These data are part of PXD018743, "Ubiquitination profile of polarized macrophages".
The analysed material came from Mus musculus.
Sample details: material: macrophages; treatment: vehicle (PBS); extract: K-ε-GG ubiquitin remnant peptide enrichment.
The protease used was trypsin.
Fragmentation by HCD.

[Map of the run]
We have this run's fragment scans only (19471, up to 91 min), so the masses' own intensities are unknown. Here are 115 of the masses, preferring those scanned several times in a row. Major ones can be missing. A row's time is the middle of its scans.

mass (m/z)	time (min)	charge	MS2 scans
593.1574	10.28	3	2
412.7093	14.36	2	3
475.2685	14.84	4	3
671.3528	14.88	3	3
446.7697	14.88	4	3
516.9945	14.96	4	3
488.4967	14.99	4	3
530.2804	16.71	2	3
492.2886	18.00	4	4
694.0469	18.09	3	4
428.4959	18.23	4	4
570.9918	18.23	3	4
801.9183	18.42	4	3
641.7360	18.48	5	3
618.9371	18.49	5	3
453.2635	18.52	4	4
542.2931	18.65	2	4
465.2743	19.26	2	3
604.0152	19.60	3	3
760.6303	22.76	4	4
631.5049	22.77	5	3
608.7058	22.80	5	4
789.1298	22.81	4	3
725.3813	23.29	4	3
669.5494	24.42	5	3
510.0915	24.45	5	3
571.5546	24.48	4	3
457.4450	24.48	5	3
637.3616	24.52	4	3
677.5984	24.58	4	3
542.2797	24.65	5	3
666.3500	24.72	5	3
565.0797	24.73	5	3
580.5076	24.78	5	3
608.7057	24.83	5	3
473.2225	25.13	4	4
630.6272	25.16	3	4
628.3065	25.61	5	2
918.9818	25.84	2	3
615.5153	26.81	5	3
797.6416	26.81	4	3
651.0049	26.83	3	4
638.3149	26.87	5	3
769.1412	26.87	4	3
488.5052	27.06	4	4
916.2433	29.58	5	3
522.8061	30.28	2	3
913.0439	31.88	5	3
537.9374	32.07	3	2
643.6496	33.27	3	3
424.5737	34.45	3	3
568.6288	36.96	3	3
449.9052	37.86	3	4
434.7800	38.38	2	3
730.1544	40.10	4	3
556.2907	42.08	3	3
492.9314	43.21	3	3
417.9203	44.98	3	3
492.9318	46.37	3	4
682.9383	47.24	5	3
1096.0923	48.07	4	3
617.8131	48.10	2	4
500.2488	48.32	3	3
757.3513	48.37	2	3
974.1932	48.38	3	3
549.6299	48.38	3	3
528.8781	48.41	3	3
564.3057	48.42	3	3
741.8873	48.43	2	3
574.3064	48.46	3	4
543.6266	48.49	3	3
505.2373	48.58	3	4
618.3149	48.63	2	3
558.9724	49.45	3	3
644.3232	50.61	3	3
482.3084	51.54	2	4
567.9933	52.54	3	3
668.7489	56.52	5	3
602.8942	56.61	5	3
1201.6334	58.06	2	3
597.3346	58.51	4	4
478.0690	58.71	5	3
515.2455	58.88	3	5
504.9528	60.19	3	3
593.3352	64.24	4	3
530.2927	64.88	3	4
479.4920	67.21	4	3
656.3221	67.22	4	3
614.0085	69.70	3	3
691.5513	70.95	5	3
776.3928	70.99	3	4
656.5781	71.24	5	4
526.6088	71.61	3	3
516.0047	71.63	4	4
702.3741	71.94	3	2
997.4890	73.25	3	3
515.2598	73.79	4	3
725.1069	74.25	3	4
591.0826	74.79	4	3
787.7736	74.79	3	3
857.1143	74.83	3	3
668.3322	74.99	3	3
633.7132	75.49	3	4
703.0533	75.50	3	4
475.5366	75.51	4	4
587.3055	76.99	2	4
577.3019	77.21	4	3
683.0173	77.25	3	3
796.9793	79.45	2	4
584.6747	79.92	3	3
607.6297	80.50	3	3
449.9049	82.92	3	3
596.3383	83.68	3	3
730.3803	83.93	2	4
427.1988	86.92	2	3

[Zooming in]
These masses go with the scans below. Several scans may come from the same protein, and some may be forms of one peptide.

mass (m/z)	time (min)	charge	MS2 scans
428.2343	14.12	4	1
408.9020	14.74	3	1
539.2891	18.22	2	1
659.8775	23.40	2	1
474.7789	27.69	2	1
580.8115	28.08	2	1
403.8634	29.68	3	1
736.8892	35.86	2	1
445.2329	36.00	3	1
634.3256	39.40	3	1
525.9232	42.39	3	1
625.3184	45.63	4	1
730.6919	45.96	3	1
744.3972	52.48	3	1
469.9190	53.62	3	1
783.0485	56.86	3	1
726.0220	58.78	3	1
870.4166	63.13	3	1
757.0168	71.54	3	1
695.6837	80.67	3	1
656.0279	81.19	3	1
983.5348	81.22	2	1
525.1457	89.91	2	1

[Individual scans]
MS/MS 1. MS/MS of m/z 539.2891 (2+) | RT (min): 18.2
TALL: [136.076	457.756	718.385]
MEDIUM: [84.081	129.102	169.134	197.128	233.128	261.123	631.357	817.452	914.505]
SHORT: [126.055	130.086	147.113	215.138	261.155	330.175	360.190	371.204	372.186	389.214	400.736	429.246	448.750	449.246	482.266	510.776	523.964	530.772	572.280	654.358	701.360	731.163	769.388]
Interpreted peaks:
immonium K-NH3: 84.081
y_1-H2O: 129.102
y_1-NH3: 130.086
immonium Y: 136.076
y_1: 147.113
internal-PV-CO: 169.134
internal-PV: 197.128
a_2: 233.128
b_2: 261.123
y_2: 261.155
internal-SK(+114.04): 330.175
b_3: 360.190
y_3-H2O: 371.204
y_3-NH3: 372.186
y_3: 389.214
internal-VSK(+114.04): 429.246
y_7-H2O++: 448.750
y_7-NH3++: 449.246
y_7++: 457.756
parent-NH3++: 530.772
internal-SK(+114.04)QN: 572.280
y_4: 631.357
internal-PVSK(+114.04)Q: 654.358
y_5-NH3: 701.360
y_5: 718.385
y_6: 817.452
y_7: 914.505
Sequence: YPVSK(+114.04)QNK
Estimated probability: 0.99
Source protein: Tyrosine-protein kinase BTK (Btk, P35991)

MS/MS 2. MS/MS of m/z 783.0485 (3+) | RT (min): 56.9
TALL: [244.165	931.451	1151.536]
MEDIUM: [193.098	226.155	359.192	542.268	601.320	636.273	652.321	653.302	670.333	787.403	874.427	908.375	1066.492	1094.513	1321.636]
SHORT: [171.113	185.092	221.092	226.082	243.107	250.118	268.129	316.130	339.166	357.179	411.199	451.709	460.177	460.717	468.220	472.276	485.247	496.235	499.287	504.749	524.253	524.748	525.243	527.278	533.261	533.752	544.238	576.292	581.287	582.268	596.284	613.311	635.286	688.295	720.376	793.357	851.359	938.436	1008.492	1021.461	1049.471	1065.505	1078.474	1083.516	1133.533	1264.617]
Interpreted peaks:
internal-GL: 171.113
internal-PS: 185.092
internal-GY-CO: 193.098
internal-GY: 221.092
b_2-NH3: 226.082
y_2-H2O: 226.155
b_2: 243.107
y_2: 244.165
internal-WE: 316.130
internal-APST: 357.179
y_3: 359.192
b_3-NH3: 468.220
y_4: 472.276
b_3: 485.247
b_9-H2O++: 504.749
internal-PSTAGL: 527.278
b_10-H2O++: 533.261
b_10-NH3++: 533.752
b_10++: 542.268
internal-WEID: 544.238
b_4-NH3: 582.268
y_5: 601.320
b_5-H2O: 652.321
b_5-NH3: 653.302
b_5: 670.333
y_6: 787.403
y_7: 874.427
y_8: 931.451
b_17++: 938.436
b_9-H2O: 1008.492
b_10-H2O: 1065.505
b_10-NH3: 1066.492
b_10: 1083.516
y_9: 1094.513
y_10-H2O: 1133.533
y_10: 1151.536
y_11: 1264.617
y_12: 1321.636
Sequence: QNK(+114.04)NAPSTAGLGYGSWEIDPK
Estimated probability: 0.99
Source protein: Tyrosine-protein kinase BTK (Btk, P35991)

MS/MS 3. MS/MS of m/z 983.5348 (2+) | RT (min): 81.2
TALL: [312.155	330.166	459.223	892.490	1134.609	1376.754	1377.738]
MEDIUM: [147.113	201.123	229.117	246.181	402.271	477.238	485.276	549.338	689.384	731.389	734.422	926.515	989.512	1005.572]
Interpreted peaks:
y_1: 147.113
a_2: 201.123
b_2: 229.117
y_2: 246.181
b_3-H2O: 312.155
b_3: 330.166
y_4: 402.271
b_4-H2O: 459.223
b_4: 477.238
y_5: 549.338
y_7: 734.422
y_9: 892.490
y_10: 1005.572
y_11: 1134.609
y_12: 1376.754
Sequence: DLTFLK(+114.04)ELGTGQFGVVK
Estimated probability: 0.99
Source protein: Tyrosine-protein kinase BTK (Btk, P35991)

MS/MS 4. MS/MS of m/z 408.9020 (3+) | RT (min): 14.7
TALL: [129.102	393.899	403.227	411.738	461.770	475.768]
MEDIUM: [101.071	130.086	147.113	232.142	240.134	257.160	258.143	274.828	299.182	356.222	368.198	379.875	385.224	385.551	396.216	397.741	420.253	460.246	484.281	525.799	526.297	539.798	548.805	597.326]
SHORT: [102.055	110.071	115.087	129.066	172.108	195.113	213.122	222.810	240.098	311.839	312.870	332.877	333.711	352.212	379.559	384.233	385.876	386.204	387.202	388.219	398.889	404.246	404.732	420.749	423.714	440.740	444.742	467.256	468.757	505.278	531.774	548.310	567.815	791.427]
Interpreted peaks: none made
Sequence: unassigned

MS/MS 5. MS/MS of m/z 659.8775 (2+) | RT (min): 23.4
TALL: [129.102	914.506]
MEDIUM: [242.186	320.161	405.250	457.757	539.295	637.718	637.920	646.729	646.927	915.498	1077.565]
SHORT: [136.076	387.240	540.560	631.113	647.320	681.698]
Interpreted peaks:
y_1-H2O: 129.102
immonium Y: 136.076
b_2: 242.186
b_3-H2O: 387.240
b_3: 405.250
y_7++: 457.757
y_8++: 539.295
y_7: 914.506
y_8: 1077.565
Sequence: LKYPVSK(+114.04)QNK
Estimated probability: 0.60
Source protein: Tyrosine-protein kinase BTK (Btk, P35991), if the peptide is right

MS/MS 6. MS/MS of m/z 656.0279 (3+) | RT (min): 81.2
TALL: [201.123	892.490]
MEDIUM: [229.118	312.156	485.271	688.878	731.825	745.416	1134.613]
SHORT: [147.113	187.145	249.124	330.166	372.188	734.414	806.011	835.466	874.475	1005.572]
Same neutral mass as scan 3, in a different charge state and at about the same time. Recurring here: scan 3's b_2, b_3, y_1, y_7, y_9, y_10 and y_11.
Interpreted peaks:
y_1: 147.113
a_2: 201.123
b_2: 229.118
internal-TF: 249.124
b_3-H2O: 312.156
b_3: 330.166
internal-K(+114.04)E: 372.188
internal-LK(+114.04)E: 485.271
y_12++: 688.878
y_7: 734.414
y_13++: 745.416
y_8: 835.466
y_9-H2O: 874.475
y_9: 892.490
y_10: 1005.572
y_11: 1134.613
Sequence: DLTFLK(+114.04)ELGTGQFGVVK
Estimated probability: 0.99
Source protein: Tyrosine-protein kinase BTK (Btk, P35991)

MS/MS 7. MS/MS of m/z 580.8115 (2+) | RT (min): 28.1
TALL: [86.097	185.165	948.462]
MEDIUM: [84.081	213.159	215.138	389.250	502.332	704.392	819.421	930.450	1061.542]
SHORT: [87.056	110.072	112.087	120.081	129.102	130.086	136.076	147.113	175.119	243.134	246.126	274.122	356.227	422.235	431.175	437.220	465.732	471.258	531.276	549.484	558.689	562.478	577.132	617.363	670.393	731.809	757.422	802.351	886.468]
Interpreted peaks:
immonium K-NH3: 84.081
immonium L/I: 86.097
y_1-H2O: 129.102
y_1-NH3: 130.086
y_1: 147.113
a_2: 185.165
b_2: 213.159
internal-LE-CO: 215.138
internal-LE: 243.134
internal-LK(+114.04): 356.227
y_2: 389.250
internal-DSDL: 431.175
y_7-H2O++: 465.732
internal-DLK(+114.04): 471.258
y_3: 502.332
y_8++: 531.276
y_4: 617.363
y_5: 704.392
y_6: 819.421
y_7-H2O: 930.450
y_7: 948.462
y_8: 1061.542
Sequence: VLEDSDLK(+114.04)K
Estimated probability: 0.99
Source protein: Endoplasmic reticulum chaperone BiP (Hspa5, P20029)

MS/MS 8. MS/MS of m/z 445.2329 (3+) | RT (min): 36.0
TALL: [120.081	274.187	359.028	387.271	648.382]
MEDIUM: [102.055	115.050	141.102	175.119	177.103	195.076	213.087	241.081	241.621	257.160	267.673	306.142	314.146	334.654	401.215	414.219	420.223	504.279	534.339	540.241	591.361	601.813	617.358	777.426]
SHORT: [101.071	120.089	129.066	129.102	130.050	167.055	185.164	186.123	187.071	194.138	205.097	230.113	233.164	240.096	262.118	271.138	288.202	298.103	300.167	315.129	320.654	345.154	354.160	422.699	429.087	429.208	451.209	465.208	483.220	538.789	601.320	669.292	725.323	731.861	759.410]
Interpreted peaks:
a_1: 101.071
immonium E: 102.055
internal-GG: 115.050
immonium F: 120.081
y_1: 175.119
internal-GF-CO: 177.103
internal-EG: 187.071
y_3++: 194.138
internal-GF: 205.097
a_2: 230.113
b_2-H2O: 240.096
b_2-NH3: 241.081
y_2-NH3: 257.160
internal-GGF: 262.118
y_4++: 267.673
y_2: 274.187
b_3-NH3: 298.103
internal-GK(+114.04): 300.167
b_3: 315.129
b_5-H2O++: 334.654
y_3: 387.271
internal-EGK(+114.04): 429.208
b_8-H2O++: 465.208
y_4: 534.339
b_4-NH3: 540.241
y_5: 591.361
y_6: 648.382
b_6-H2O: 725.323
y_7-H2O: 759.410
y_7: 777.426
Sequence: QEGK(+114.04)EGGFIVR
Estimated probability: 0.99
Source protein: Tyrosine-protein kinase BTK (Btk, P35991)

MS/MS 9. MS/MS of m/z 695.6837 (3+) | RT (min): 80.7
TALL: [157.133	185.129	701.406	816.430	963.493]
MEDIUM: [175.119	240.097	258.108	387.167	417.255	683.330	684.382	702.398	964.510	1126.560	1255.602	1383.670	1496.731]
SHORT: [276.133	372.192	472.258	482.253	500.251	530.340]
Interpreted peaks:
a_2: 157.133
y_1: 175.119
b_2: 185.129
internal-EQ-H2O: 240.097
internal-EQ: 258.108
internal-QF: 276.133
y_2: 417.255
y_7++: 482.253
y_3: 530.340
y_10-H2O++: 683.330
y_5: 701.406
y_6: 816.430
y_7: 963.493
y_8: 1126.560
y_9: 1255.602
y_10: 1383.670
y_11: 1496.731
Sequence: ALEQFLQEYFDGNLK(+114.04)R
Estimated probability: 0.99
Source protein: Protein disulfide-isomerase A3 (Pdia3, P27773)

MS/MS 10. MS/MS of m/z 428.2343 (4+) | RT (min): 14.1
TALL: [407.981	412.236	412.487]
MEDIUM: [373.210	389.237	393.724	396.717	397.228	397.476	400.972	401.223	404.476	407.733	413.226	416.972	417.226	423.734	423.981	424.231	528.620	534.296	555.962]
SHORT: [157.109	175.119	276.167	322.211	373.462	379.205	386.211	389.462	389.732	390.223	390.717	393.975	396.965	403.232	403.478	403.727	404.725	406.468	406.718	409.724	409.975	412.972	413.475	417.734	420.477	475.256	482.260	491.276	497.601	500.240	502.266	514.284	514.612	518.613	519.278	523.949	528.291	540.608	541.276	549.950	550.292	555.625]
Interpreted peaks: none made
Sequence: no peptide assigned

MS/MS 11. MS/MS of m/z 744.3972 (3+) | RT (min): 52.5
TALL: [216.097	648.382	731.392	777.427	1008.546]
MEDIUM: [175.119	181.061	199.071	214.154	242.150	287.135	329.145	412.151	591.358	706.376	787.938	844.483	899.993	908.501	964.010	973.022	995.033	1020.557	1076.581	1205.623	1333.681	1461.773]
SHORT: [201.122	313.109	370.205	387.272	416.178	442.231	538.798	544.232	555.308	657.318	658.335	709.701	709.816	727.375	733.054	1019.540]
Against scan 8, the neutral mass is about 897.49 Da heavier. Recurring here: scan 8's y_1, y_3, y_5, y_6 and y_7.
Interpreted peaks:
y_1: 175.119
b_2-NH3: 199.071
internal-QL-CO: 214.154
b_2: 216.097
internal-QL: 242.150
b_3: 287.135
internal-QAE: 329.145
y_3: 387.272
b_4: 416.178
internal-AEQL: 442.231
y_9++: 538.798
b_5: 544.232
y_5: 591.358
y_6: 648.382
b_6: 657.318
y_11-H2O++: 658.335
y_12++: 731.392
y_7: 777.427
y_13++: 787.938
y_14++: 844.483
y_15-NH3++: 899.993
y_15++: 908.501
y_16-H2O++: 964.010
y_16++: 973.022
y_17++: 1008.546
y_9: 1076.581
y_10: 1205.623
y_11: 1333.681
y_12: 1461.773
Sequence: SQAEQLLKQEGK(+114.04)EGGFIVR
Estimated probability: 0.99
Source protein: Tyrosine-protein kinase BTK (Btk, P35991)

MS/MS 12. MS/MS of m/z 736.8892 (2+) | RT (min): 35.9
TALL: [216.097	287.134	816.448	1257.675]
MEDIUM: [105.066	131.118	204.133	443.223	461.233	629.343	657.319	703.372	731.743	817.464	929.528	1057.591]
Against scan 11, the neutral mass is about 758.41 Da lighter. Shared peaks include scan 11's b_2, b_3 and b_6. Moved by the same mass, divided by the ion's charge: that scan's y_12 to 703.372 (y_5 here), y_17++ to 629.343 (y_10++ here).
Interpreted peaks:
y_2: 204.133
b_2: 216.097
b_3: 287.134
y_4-H2O: 443.223
y_4: 461.233
y_10++: 629.343
b_6: 657.319
y_5: 703.372
y_6: 816.448
y_7: 929.528
y_8: 1057.591
y_10: 1257.675
Sequence: SQAEQLLK(+114.04)QEGK
Estimated probability: 0.99
Source protein: Tyrosine-protein kinase BTK (Btk, P35991)

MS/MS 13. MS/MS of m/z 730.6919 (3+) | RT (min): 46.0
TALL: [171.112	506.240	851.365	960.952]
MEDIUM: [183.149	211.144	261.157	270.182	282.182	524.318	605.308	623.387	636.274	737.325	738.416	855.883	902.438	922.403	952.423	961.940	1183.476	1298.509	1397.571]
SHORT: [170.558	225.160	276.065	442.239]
Interpreted peaks:
b_2: 171.112
internal-PL-CO: 183.149
internal-PL: 211.144
y_2: 261.157
b_3: 270.182
internal-DC(+57.02): 276.065
internal-PLA: 282.182
internal-PLAK(+114.04): 524.318
internal-PLAK(+114.04)V: 623.387
y_5: 636.274
y_6: 737.325
internal-PLAK(+114.04)VD: 738.416
y_7: 851.365
y_14++: 855.883
y_8: 922.403
y_16-NH3++: 952.423
y_16++: 960.952
y_10: 1183.476
y_11: 1298.509
y_12: 1397.571
Sequence: GIVPLAK(+114.04)VDC(+57.02)TANTNTC(+57.02)NK
Estimated probability: 0.99
Source protein: Protein disulfide-isomerase A3 (Pdia3, P27773)

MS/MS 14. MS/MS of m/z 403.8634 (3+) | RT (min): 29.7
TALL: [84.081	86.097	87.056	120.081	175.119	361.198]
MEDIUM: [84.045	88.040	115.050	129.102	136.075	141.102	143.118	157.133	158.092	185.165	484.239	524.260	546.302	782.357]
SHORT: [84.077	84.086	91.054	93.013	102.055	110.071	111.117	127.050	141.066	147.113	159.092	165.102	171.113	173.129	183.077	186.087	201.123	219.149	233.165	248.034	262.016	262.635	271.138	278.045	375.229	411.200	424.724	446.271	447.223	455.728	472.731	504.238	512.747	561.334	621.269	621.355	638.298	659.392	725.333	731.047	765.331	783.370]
Interpreted peaks:
a_1: 87.056
immonium Y: 136.075
a_2: 158.092
immonium W: 159.092
y_1: 175.119
b_2: 186.087
y_3++: 262.635
y_2: 361.198
b_3-NH3: 411.200
y_7-NH3++: 504.238
y_7++: 512.747
y_3: 524.260
y_4-NH3: 621.269
y_4: 638.298
y_5: 725.333
y_6-NH3: 765.331
y_6: 782.357
Sequence: NAK(+114.04)GSNYWR
Estimated probability: 0.99
Source protein: Protein disulfide-isomerase A3 (Pdia3, P27773)

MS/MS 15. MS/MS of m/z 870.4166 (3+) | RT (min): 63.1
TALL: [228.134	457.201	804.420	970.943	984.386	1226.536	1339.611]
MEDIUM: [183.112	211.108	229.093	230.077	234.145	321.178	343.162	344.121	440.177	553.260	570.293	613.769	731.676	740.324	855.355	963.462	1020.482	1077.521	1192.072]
Interpreted peaks:
b_2-NH3: 211.108
b_2: 228.134
internal-NN: 229.093
internal-ND: 230.077
y_2: 234.145
y_3: 321.178
internal-NDL: 343.162
internal-NND: 344.121
b_4-NH3: 440.177
b_4: 457.201
b_5-NH3: 553.260
b_5: 570.293
y_10++: 613.769
y_7: 740.324
b_14-H2O++: 804.420
y_8: 855.355
y_17++: 970.943
y_9: 984.386
y_18++: 1020.482
y_10: 1226.536
y_11: 1339.611
Sequence: LNNDLVGSTENLLK(+114.04)EDSC(+57.02)TASSK
Estimated probability: 0.99
Source protein: Macoilin (Maco1, Q7TQE6)

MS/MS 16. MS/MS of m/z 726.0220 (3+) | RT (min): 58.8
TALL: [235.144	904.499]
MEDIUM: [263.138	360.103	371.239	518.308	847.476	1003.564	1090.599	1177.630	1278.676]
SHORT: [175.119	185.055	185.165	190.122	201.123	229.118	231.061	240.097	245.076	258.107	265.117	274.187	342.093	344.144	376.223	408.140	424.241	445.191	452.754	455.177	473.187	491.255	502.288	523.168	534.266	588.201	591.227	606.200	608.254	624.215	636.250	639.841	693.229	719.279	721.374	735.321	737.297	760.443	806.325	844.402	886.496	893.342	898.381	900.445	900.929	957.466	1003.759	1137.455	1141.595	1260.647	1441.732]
Interpreted peaks:
y_1: 175.119
internal-LD-CO: 201.123
internal-LD: 229.118
internal-DD: 231.061
a_2: 235.144
internal-DE: 245.076
b_2: 263.138
internal-YT: 265.117
y_2: 274.187
internal-DDE-H2O: 342.093
internal-LDD: 344.144
internal-DDE: 360.103
y_3: 371.239
b_3: 376.223
internal-DEY: 408.140
y_6++: 424.241
y_7++: 452.754
internal-LDDE: 473.187
b_4: 491.255
y_8++: 502.288
y_4: 518.308
internal-DDEY: 523.168
internal-GSK(+114.04)F: 534.266
y_11++: 639.841
y_12++: 721.374
b_6: 735.321
y_5: 760.443
y_6: 847.476
y_7-H2O: 886.496
b_7: 898.381
y_15++: 900.929
y_7: 904.499
y_16++: 957.466
y_8: 1003.564
y_9: 1090.599
y_10: 1177.630
y_11: 1278.676
y_12: 1441.732
Sequence: YVLDDEYTSSVGSK(+114.04)FPVR
Estimated probability: 0.99
Source protein: Tyrosine-protein kinase BTK (Btk, P35991)

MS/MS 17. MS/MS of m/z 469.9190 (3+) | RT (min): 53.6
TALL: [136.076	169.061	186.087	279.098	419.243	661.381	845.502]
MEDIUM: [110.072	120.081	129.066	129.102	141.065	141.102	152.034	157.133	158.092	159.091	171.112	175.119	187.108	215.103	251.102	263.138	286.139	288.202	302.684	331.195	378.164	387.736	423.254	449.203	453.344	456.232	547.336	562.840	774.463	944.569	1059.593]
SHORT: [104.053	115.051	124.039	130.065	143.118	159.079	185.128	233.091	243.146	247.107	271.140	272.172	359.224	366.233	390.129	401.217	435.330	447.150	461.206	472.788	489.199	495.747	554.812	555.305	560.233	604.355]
Interpreted peaks:
immonium M: 104.053
immonium Y: 136.076
internal-VA-CO: 143.118
internal-AI-CO: 157.133
a_2: 158.092
b_2-NH3: 169.061
internal-VA: 171.112
y_1: 175.119
internal-AI: 185.128
b_2: 186.087
internal-DV-CO: 187.108
internal-DV: 215.103
internal-YD-CO: 251.102
internal-YD: 279.098
internal-DVA: 286.139
y_2: 288.202
y_4++: 331.195
internal-YDV: 378.164
y_5++: 387.736
y_3: 419.243
y_6++: 423.254
b_4-NH3: 447.150
internal-YDVA: 449.203
y_7++: 472.788
y_4: 661.381
y_5: 774.463
y_6: 845.502
y_7: 944.569
y_8: 1059.593
Sequence: GQYDVAIK(+114.04)MIR
Estimated probability: 0.99
Source protein: Tyrosine-protein kinase BTK (Btk, P35991)

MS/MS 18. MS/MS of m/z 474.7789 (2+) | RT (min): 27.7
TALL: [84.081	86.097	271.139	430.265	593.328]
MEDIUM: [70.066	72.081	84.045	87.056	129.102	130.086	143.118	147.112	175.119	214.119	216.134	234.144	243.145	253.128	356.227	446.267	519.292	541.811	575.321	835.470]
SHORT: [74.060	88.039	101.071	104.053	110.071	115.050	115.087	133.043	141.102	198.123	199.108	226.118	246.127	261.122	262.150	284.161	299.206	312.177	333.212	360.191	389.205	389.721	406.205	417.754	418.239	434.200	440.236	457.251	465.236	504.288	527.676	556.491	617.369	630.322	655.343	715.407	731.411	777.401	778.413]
Interpreted peaks:
immonium P: 70.066
immonium V: 72.081
immonium K-NH3: 84.081
immonium L/I: 86.097
y_1-H2O: 129.102
y_1-NH3: 130.086
y_1: 147.112
y_2-H2O: 216.134
y_2: 234.144
internal-YP: 261.122
internal-PVS: 284.161
y_3: 333.212
b_2: 356.227
internal-YPV: 360.191
internal-K(+114.04)Y: 406.205
y_6++: 418.239
y_4: 430.265
b_3: 519.292
y_5-H2O: 575.321
y_5: 593.328
b_5: 715.407
y_6: 835.470
Sequence: LK(+114.04)YPVSK
Estimated probability: 0.99
Source protein: Tyrosine-protein kinase BTK (Btk, P35991)

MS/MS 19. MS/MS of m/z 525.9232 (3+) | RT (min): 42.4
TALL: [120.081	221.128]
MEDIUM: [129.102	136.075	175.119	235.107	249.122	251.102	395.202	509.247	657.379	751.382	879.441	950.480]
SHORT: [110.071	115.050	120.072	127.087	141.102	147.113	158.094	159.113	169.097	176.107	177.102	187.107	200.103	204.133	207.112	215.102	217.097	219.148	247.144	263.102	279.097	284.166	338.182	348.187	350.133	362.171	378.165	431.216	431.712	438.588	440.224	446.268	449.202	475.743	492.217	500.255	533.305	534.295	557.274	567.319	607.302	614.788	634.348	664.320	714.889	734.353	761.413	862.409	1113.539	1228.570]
Interpreted peaks:
immonium F: 120.081
immonium Y: 136.075
y_1-NH3: 158.094
y_1: 175.119
internal-VD-CO: 187.107
internal-AQ: 200.103
internal-YA-CO: 207.112
internal-VD: 215.102
internal-FV-CO: 219.148
a_2: 221.128
internal-YA: 235.107
internal-FV: 247.144
b_2: 249.122
internal-DY-CO: 251.102
internal-DY: 279.097
y_2: 338.182
b_3: 348.187
internal-DYA: 350.133
internal-FVD: 362.171
internal-VDY: 378.165
y_3: 395.202
y_6-NH3++: 431.712
y_6++: 440.224
internal-VDYA: 449.202
y_7++: 475.743
y_4-NH3: 492.217
y_4: 509.247
y_8++: 557.274
y_9++: 614.788
y_10++: 664.320
y_5-NH3: 734.353
y_5: 751.382
y_6-NH3: 862.409
y_6: 879.441
y_7: 950.480
y_8: 1113.539
y_9: 1228.570
Sequence: TFVDYAQK(+114.04)NGYR
Estimated probability: 0.99
Source protein: Monoacylglycerol lipase ABHD2 (Abhd2, Q9QXM0)

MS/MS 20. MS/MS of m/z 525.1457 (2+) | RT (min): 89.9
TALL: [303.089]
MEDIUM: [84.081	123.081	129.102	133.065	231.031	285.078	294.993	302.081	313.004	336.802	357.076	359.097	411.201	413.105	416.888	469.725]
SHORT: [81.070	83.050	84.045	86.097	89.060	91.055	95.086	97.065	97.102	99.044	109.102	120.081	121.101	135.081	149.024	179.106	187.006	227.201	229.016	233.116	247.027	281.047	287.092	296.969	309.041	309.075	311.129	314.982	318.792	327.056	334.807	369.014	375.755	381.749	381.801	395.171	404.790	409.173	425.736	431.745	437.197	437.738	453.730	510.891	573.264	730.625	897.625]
Interpreted peaks: none made
Sequence: unidentified

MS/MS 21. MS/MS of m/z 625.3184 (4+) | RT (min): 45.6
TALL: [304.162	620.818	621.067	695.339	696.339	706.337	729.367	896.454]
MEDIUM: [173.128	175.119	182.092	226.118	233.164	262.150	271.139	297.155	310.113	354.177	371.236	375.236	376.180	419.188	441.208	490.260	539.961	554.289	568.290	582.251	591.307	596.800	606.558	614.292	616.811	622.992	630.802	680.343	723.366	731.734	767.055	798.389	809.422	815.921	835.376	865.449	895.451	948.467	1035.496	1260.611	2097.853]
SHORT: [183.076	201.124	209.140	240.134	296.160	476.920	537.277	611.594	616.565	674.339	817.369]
Interpreted peaks:
internal-SL-CO: 173.128
y_1: 175.119
b_2-H2O: 182.092
b_2-NH3: 183.076
internal-SL: 201.124
internal-PQ: 226.118
y_2: 262.150
y_5++: 296.160
internal-GDH: 310.113
y_3: 375.236
b_7-H2O++: 376.180
y_4: 490.260
y_5: 591.307
b_6-H2O: 614.292
parent-H2O++++: 620.818
parent-NH3++++: 621.067
y_15+++: 622.992
y_11++: 630.802
y_17+++: 680.343
y_6: 706.337
y_18+++: 729.367
y_19+++: 767.055
y_13++: 815.921
y_7-H2O: 817.369
y_7: 835.376
y_14++: 865.449
y_8: 948.467
y_9: 1035.496
y_11: 1260.611
Sequence: QALFGDHVK(+114.04)KPQSLEDTDLSR
Estimated probability: 0.60
Lower-ranked matches: QALFGDHVKK(+114.04)PQSLEDTDLSR 0.40
The fragments leave the site open.
Source protein: Monoacylglycerol lipase ABHD2 (Abhd2, Q9QXM0)

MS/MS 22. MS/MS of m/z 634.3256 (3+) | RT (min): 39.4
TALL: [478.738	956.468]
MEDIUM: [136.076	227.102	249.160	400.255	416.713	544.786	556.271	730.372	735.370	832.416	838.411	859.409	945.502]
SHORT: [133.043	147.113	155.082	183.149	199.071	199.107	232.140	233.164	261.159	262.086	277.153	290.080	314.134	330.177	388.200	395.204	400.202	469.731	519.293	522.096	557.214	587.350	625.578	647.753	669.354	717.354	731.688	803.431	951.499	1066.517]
Interpreted peaks:
immonium Y: 136.076
y_1: 147.113
internal-GP: 155.082
internal-EP-CO: 199.107
internal-EP: 227.102
a_2: 249.160
b_2: 277.153
internal-SEP: 314.134
internal-K(+114.04)S: 330.177
y_4: 400.255
b_6++: 416.713
y_9-H2O++: 469.731
y_9++: 478.738
b_3: 519.293
internal-K(+114.04)SEP: 556.271
b_5-H2O: 717.354
y_7: 730.372
b_5: 735.370
b_6: 832.416
y_8: 859.409
b_7: 945.502
y_9: 956.468
Sequence: YLK(+114.04)SEPIPESNEGPVK
Estimated probability: 0.99
Source protein: Protein disulfide-isomerase A3 (Pdia3, P27773)

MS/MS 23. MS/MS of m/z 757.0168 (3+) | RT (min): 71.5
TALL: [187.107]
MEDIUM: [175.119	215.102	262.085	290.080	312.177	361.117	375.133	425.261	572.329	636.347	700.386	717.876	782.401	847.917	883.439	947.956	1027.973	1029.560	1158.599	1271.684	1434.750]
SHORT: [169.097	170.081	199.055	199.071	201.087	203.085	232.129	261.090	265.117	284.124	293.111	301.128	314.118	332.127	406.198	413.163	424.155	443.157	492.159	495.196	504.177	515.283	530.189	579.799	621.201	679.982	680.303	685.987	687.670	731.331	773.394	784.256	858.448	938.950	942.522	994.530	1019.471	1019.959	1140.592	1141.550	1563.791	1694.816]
Interpreted peaks:
y_1: 175.119
a_2: 187.107
internal-EA: 201.087
internal-AM: 203.085
b_2: 215.102
internal-ME: 261.090
internal-C(+57.02)E-CO: 262.085
internal-EY-CO: 265.117
internal-C(+57.02)E: 290.080
internal-EY: 293.111
y_2: 312.177
internal-EAM-H2O: 314.118
internal-EAM: 332.127
internal-C(+57.02)EA: 361.117
b_3: 375.133
internal-EYL: 406.198
internal-MEY: 424.155
y_3: 425.261
internal-C(+57.02)EAM: 492.159
b_4: 504.177
y_7++: 515.283
y_4: 572.329
y_8++: 579.799
y_9++: 636.347
y_5: 700.386
y_10++: 717.876
y_11-H2O++: 773.394
y_11++: 782.401
y_12++: 847.917
y_13++: 883.439
y_14-H2O++: 938.950
y_6: 942.522
y_14++: 947.956
y_15-NH3++: 1019.471
y_15++: 1027.973
y_7: 1029.560
y_8-H2O: 1140.592
y_8: 1158.599
y_9: 1271.684
y_10: 1434.750
y_11: 1563.791
y_12: 1694.816
Sequence: DVC(+57.02)EAMEYLESK(+114.04)QFLHR
Estimated probability: 0.99
Source protein: Tyrosine-protein kinase BTK (Btk, P35991)

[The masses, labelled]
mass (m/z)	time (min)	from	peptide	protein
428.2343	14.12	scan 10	unlabelled	-
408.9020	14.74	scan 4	unlabelled	-
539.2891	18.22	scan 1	YPVSK(+114.04)QNK	Btk
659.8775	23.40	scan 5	LKYPVSK(+114.04)QNK (uncertain)	Btk, if the peptide is right
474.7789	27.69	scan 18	LK(+114.04)YPVSK	Btk
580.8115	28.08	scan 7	VLEDSDLK(+114.04)K	Hspa5
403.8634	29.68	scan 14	NAK(+114.04)GSNYWR	Pdia3
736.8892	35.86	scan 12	SQAEQLLK(+114.04)QEGK	Btk
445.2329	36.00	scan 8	QEGK(+114.04)EGGFIVR	Btk
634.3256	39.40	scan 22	YLK(+114.04)SEPIPESNEGPVK	Pdia3
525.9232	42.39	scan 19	TFVDYAQK(+114.04)NGYR	Abhd2
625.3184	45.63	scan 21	QALFGDHVK(+114.04)KPQSLEDTDLSR (site uncertain)	Abhd2
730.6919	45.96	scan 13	GIVPLAK(+114.04)VDC(+57.02)TANTNTC(+57.02)NK	Pdia3
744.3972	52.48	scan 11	SQAEQLLKQEGK(+114.04)EGGFIVR	Btk
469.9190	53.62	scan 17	GQYDVAIK(+114.04)MIR	Btk
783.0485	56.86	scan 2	QNK(+114.04)NAPSTAGLGYGSWEIDPK	Btk
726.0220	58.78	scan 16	YVLDDEYTSSVGSK(+114.04)FPVR	Btk
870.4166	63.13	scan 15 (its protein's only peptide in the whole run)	LNNDLVGSTENLLK(+114.04)EDSC(+57.02)TASSK	Maco1 (rests on one peptide)
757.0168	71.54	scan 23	DVC(+57.02)EAMEYLESK(+114.04)QFLHR	Btk
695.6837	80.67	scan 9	ALEQFLQEYFDGNLK(+114.04)R	Pdia3
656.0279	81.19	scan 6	DLTFLK(+114.04)ELGTGQFGVVK	Btk
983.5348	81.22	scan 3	DLTFLK(+114.04)ELGTGQFGVVK	Btk
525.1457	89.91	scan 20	unlabelled	-

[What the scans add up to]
- Scans 1, 2, 3, 6, 8, 11, 12, 16, 17, 18 and 23: 10 peptides of Tyrosine-protein kinase BTK (Btk, P35991). These scans cover residues 289-307, 373-417, 423-433, 504-520 and 545-562 of its 659 residues. Scan 5 may belong here too.
- Scans 9, 13, 14 and 22: 4 peptides of Protein disulfide-isomerase A3 (Pdia3, P27773). These scans cover residues 76-94, 272-280 and 348-379 of its 505 residues.
- Scans 19 and 21: 2 peptides of Monoacylglycerol lipase ABHD2 (Abhd2, Q9QXM0). These scans cover residues 145-156 and 273-293 of its 425 residues.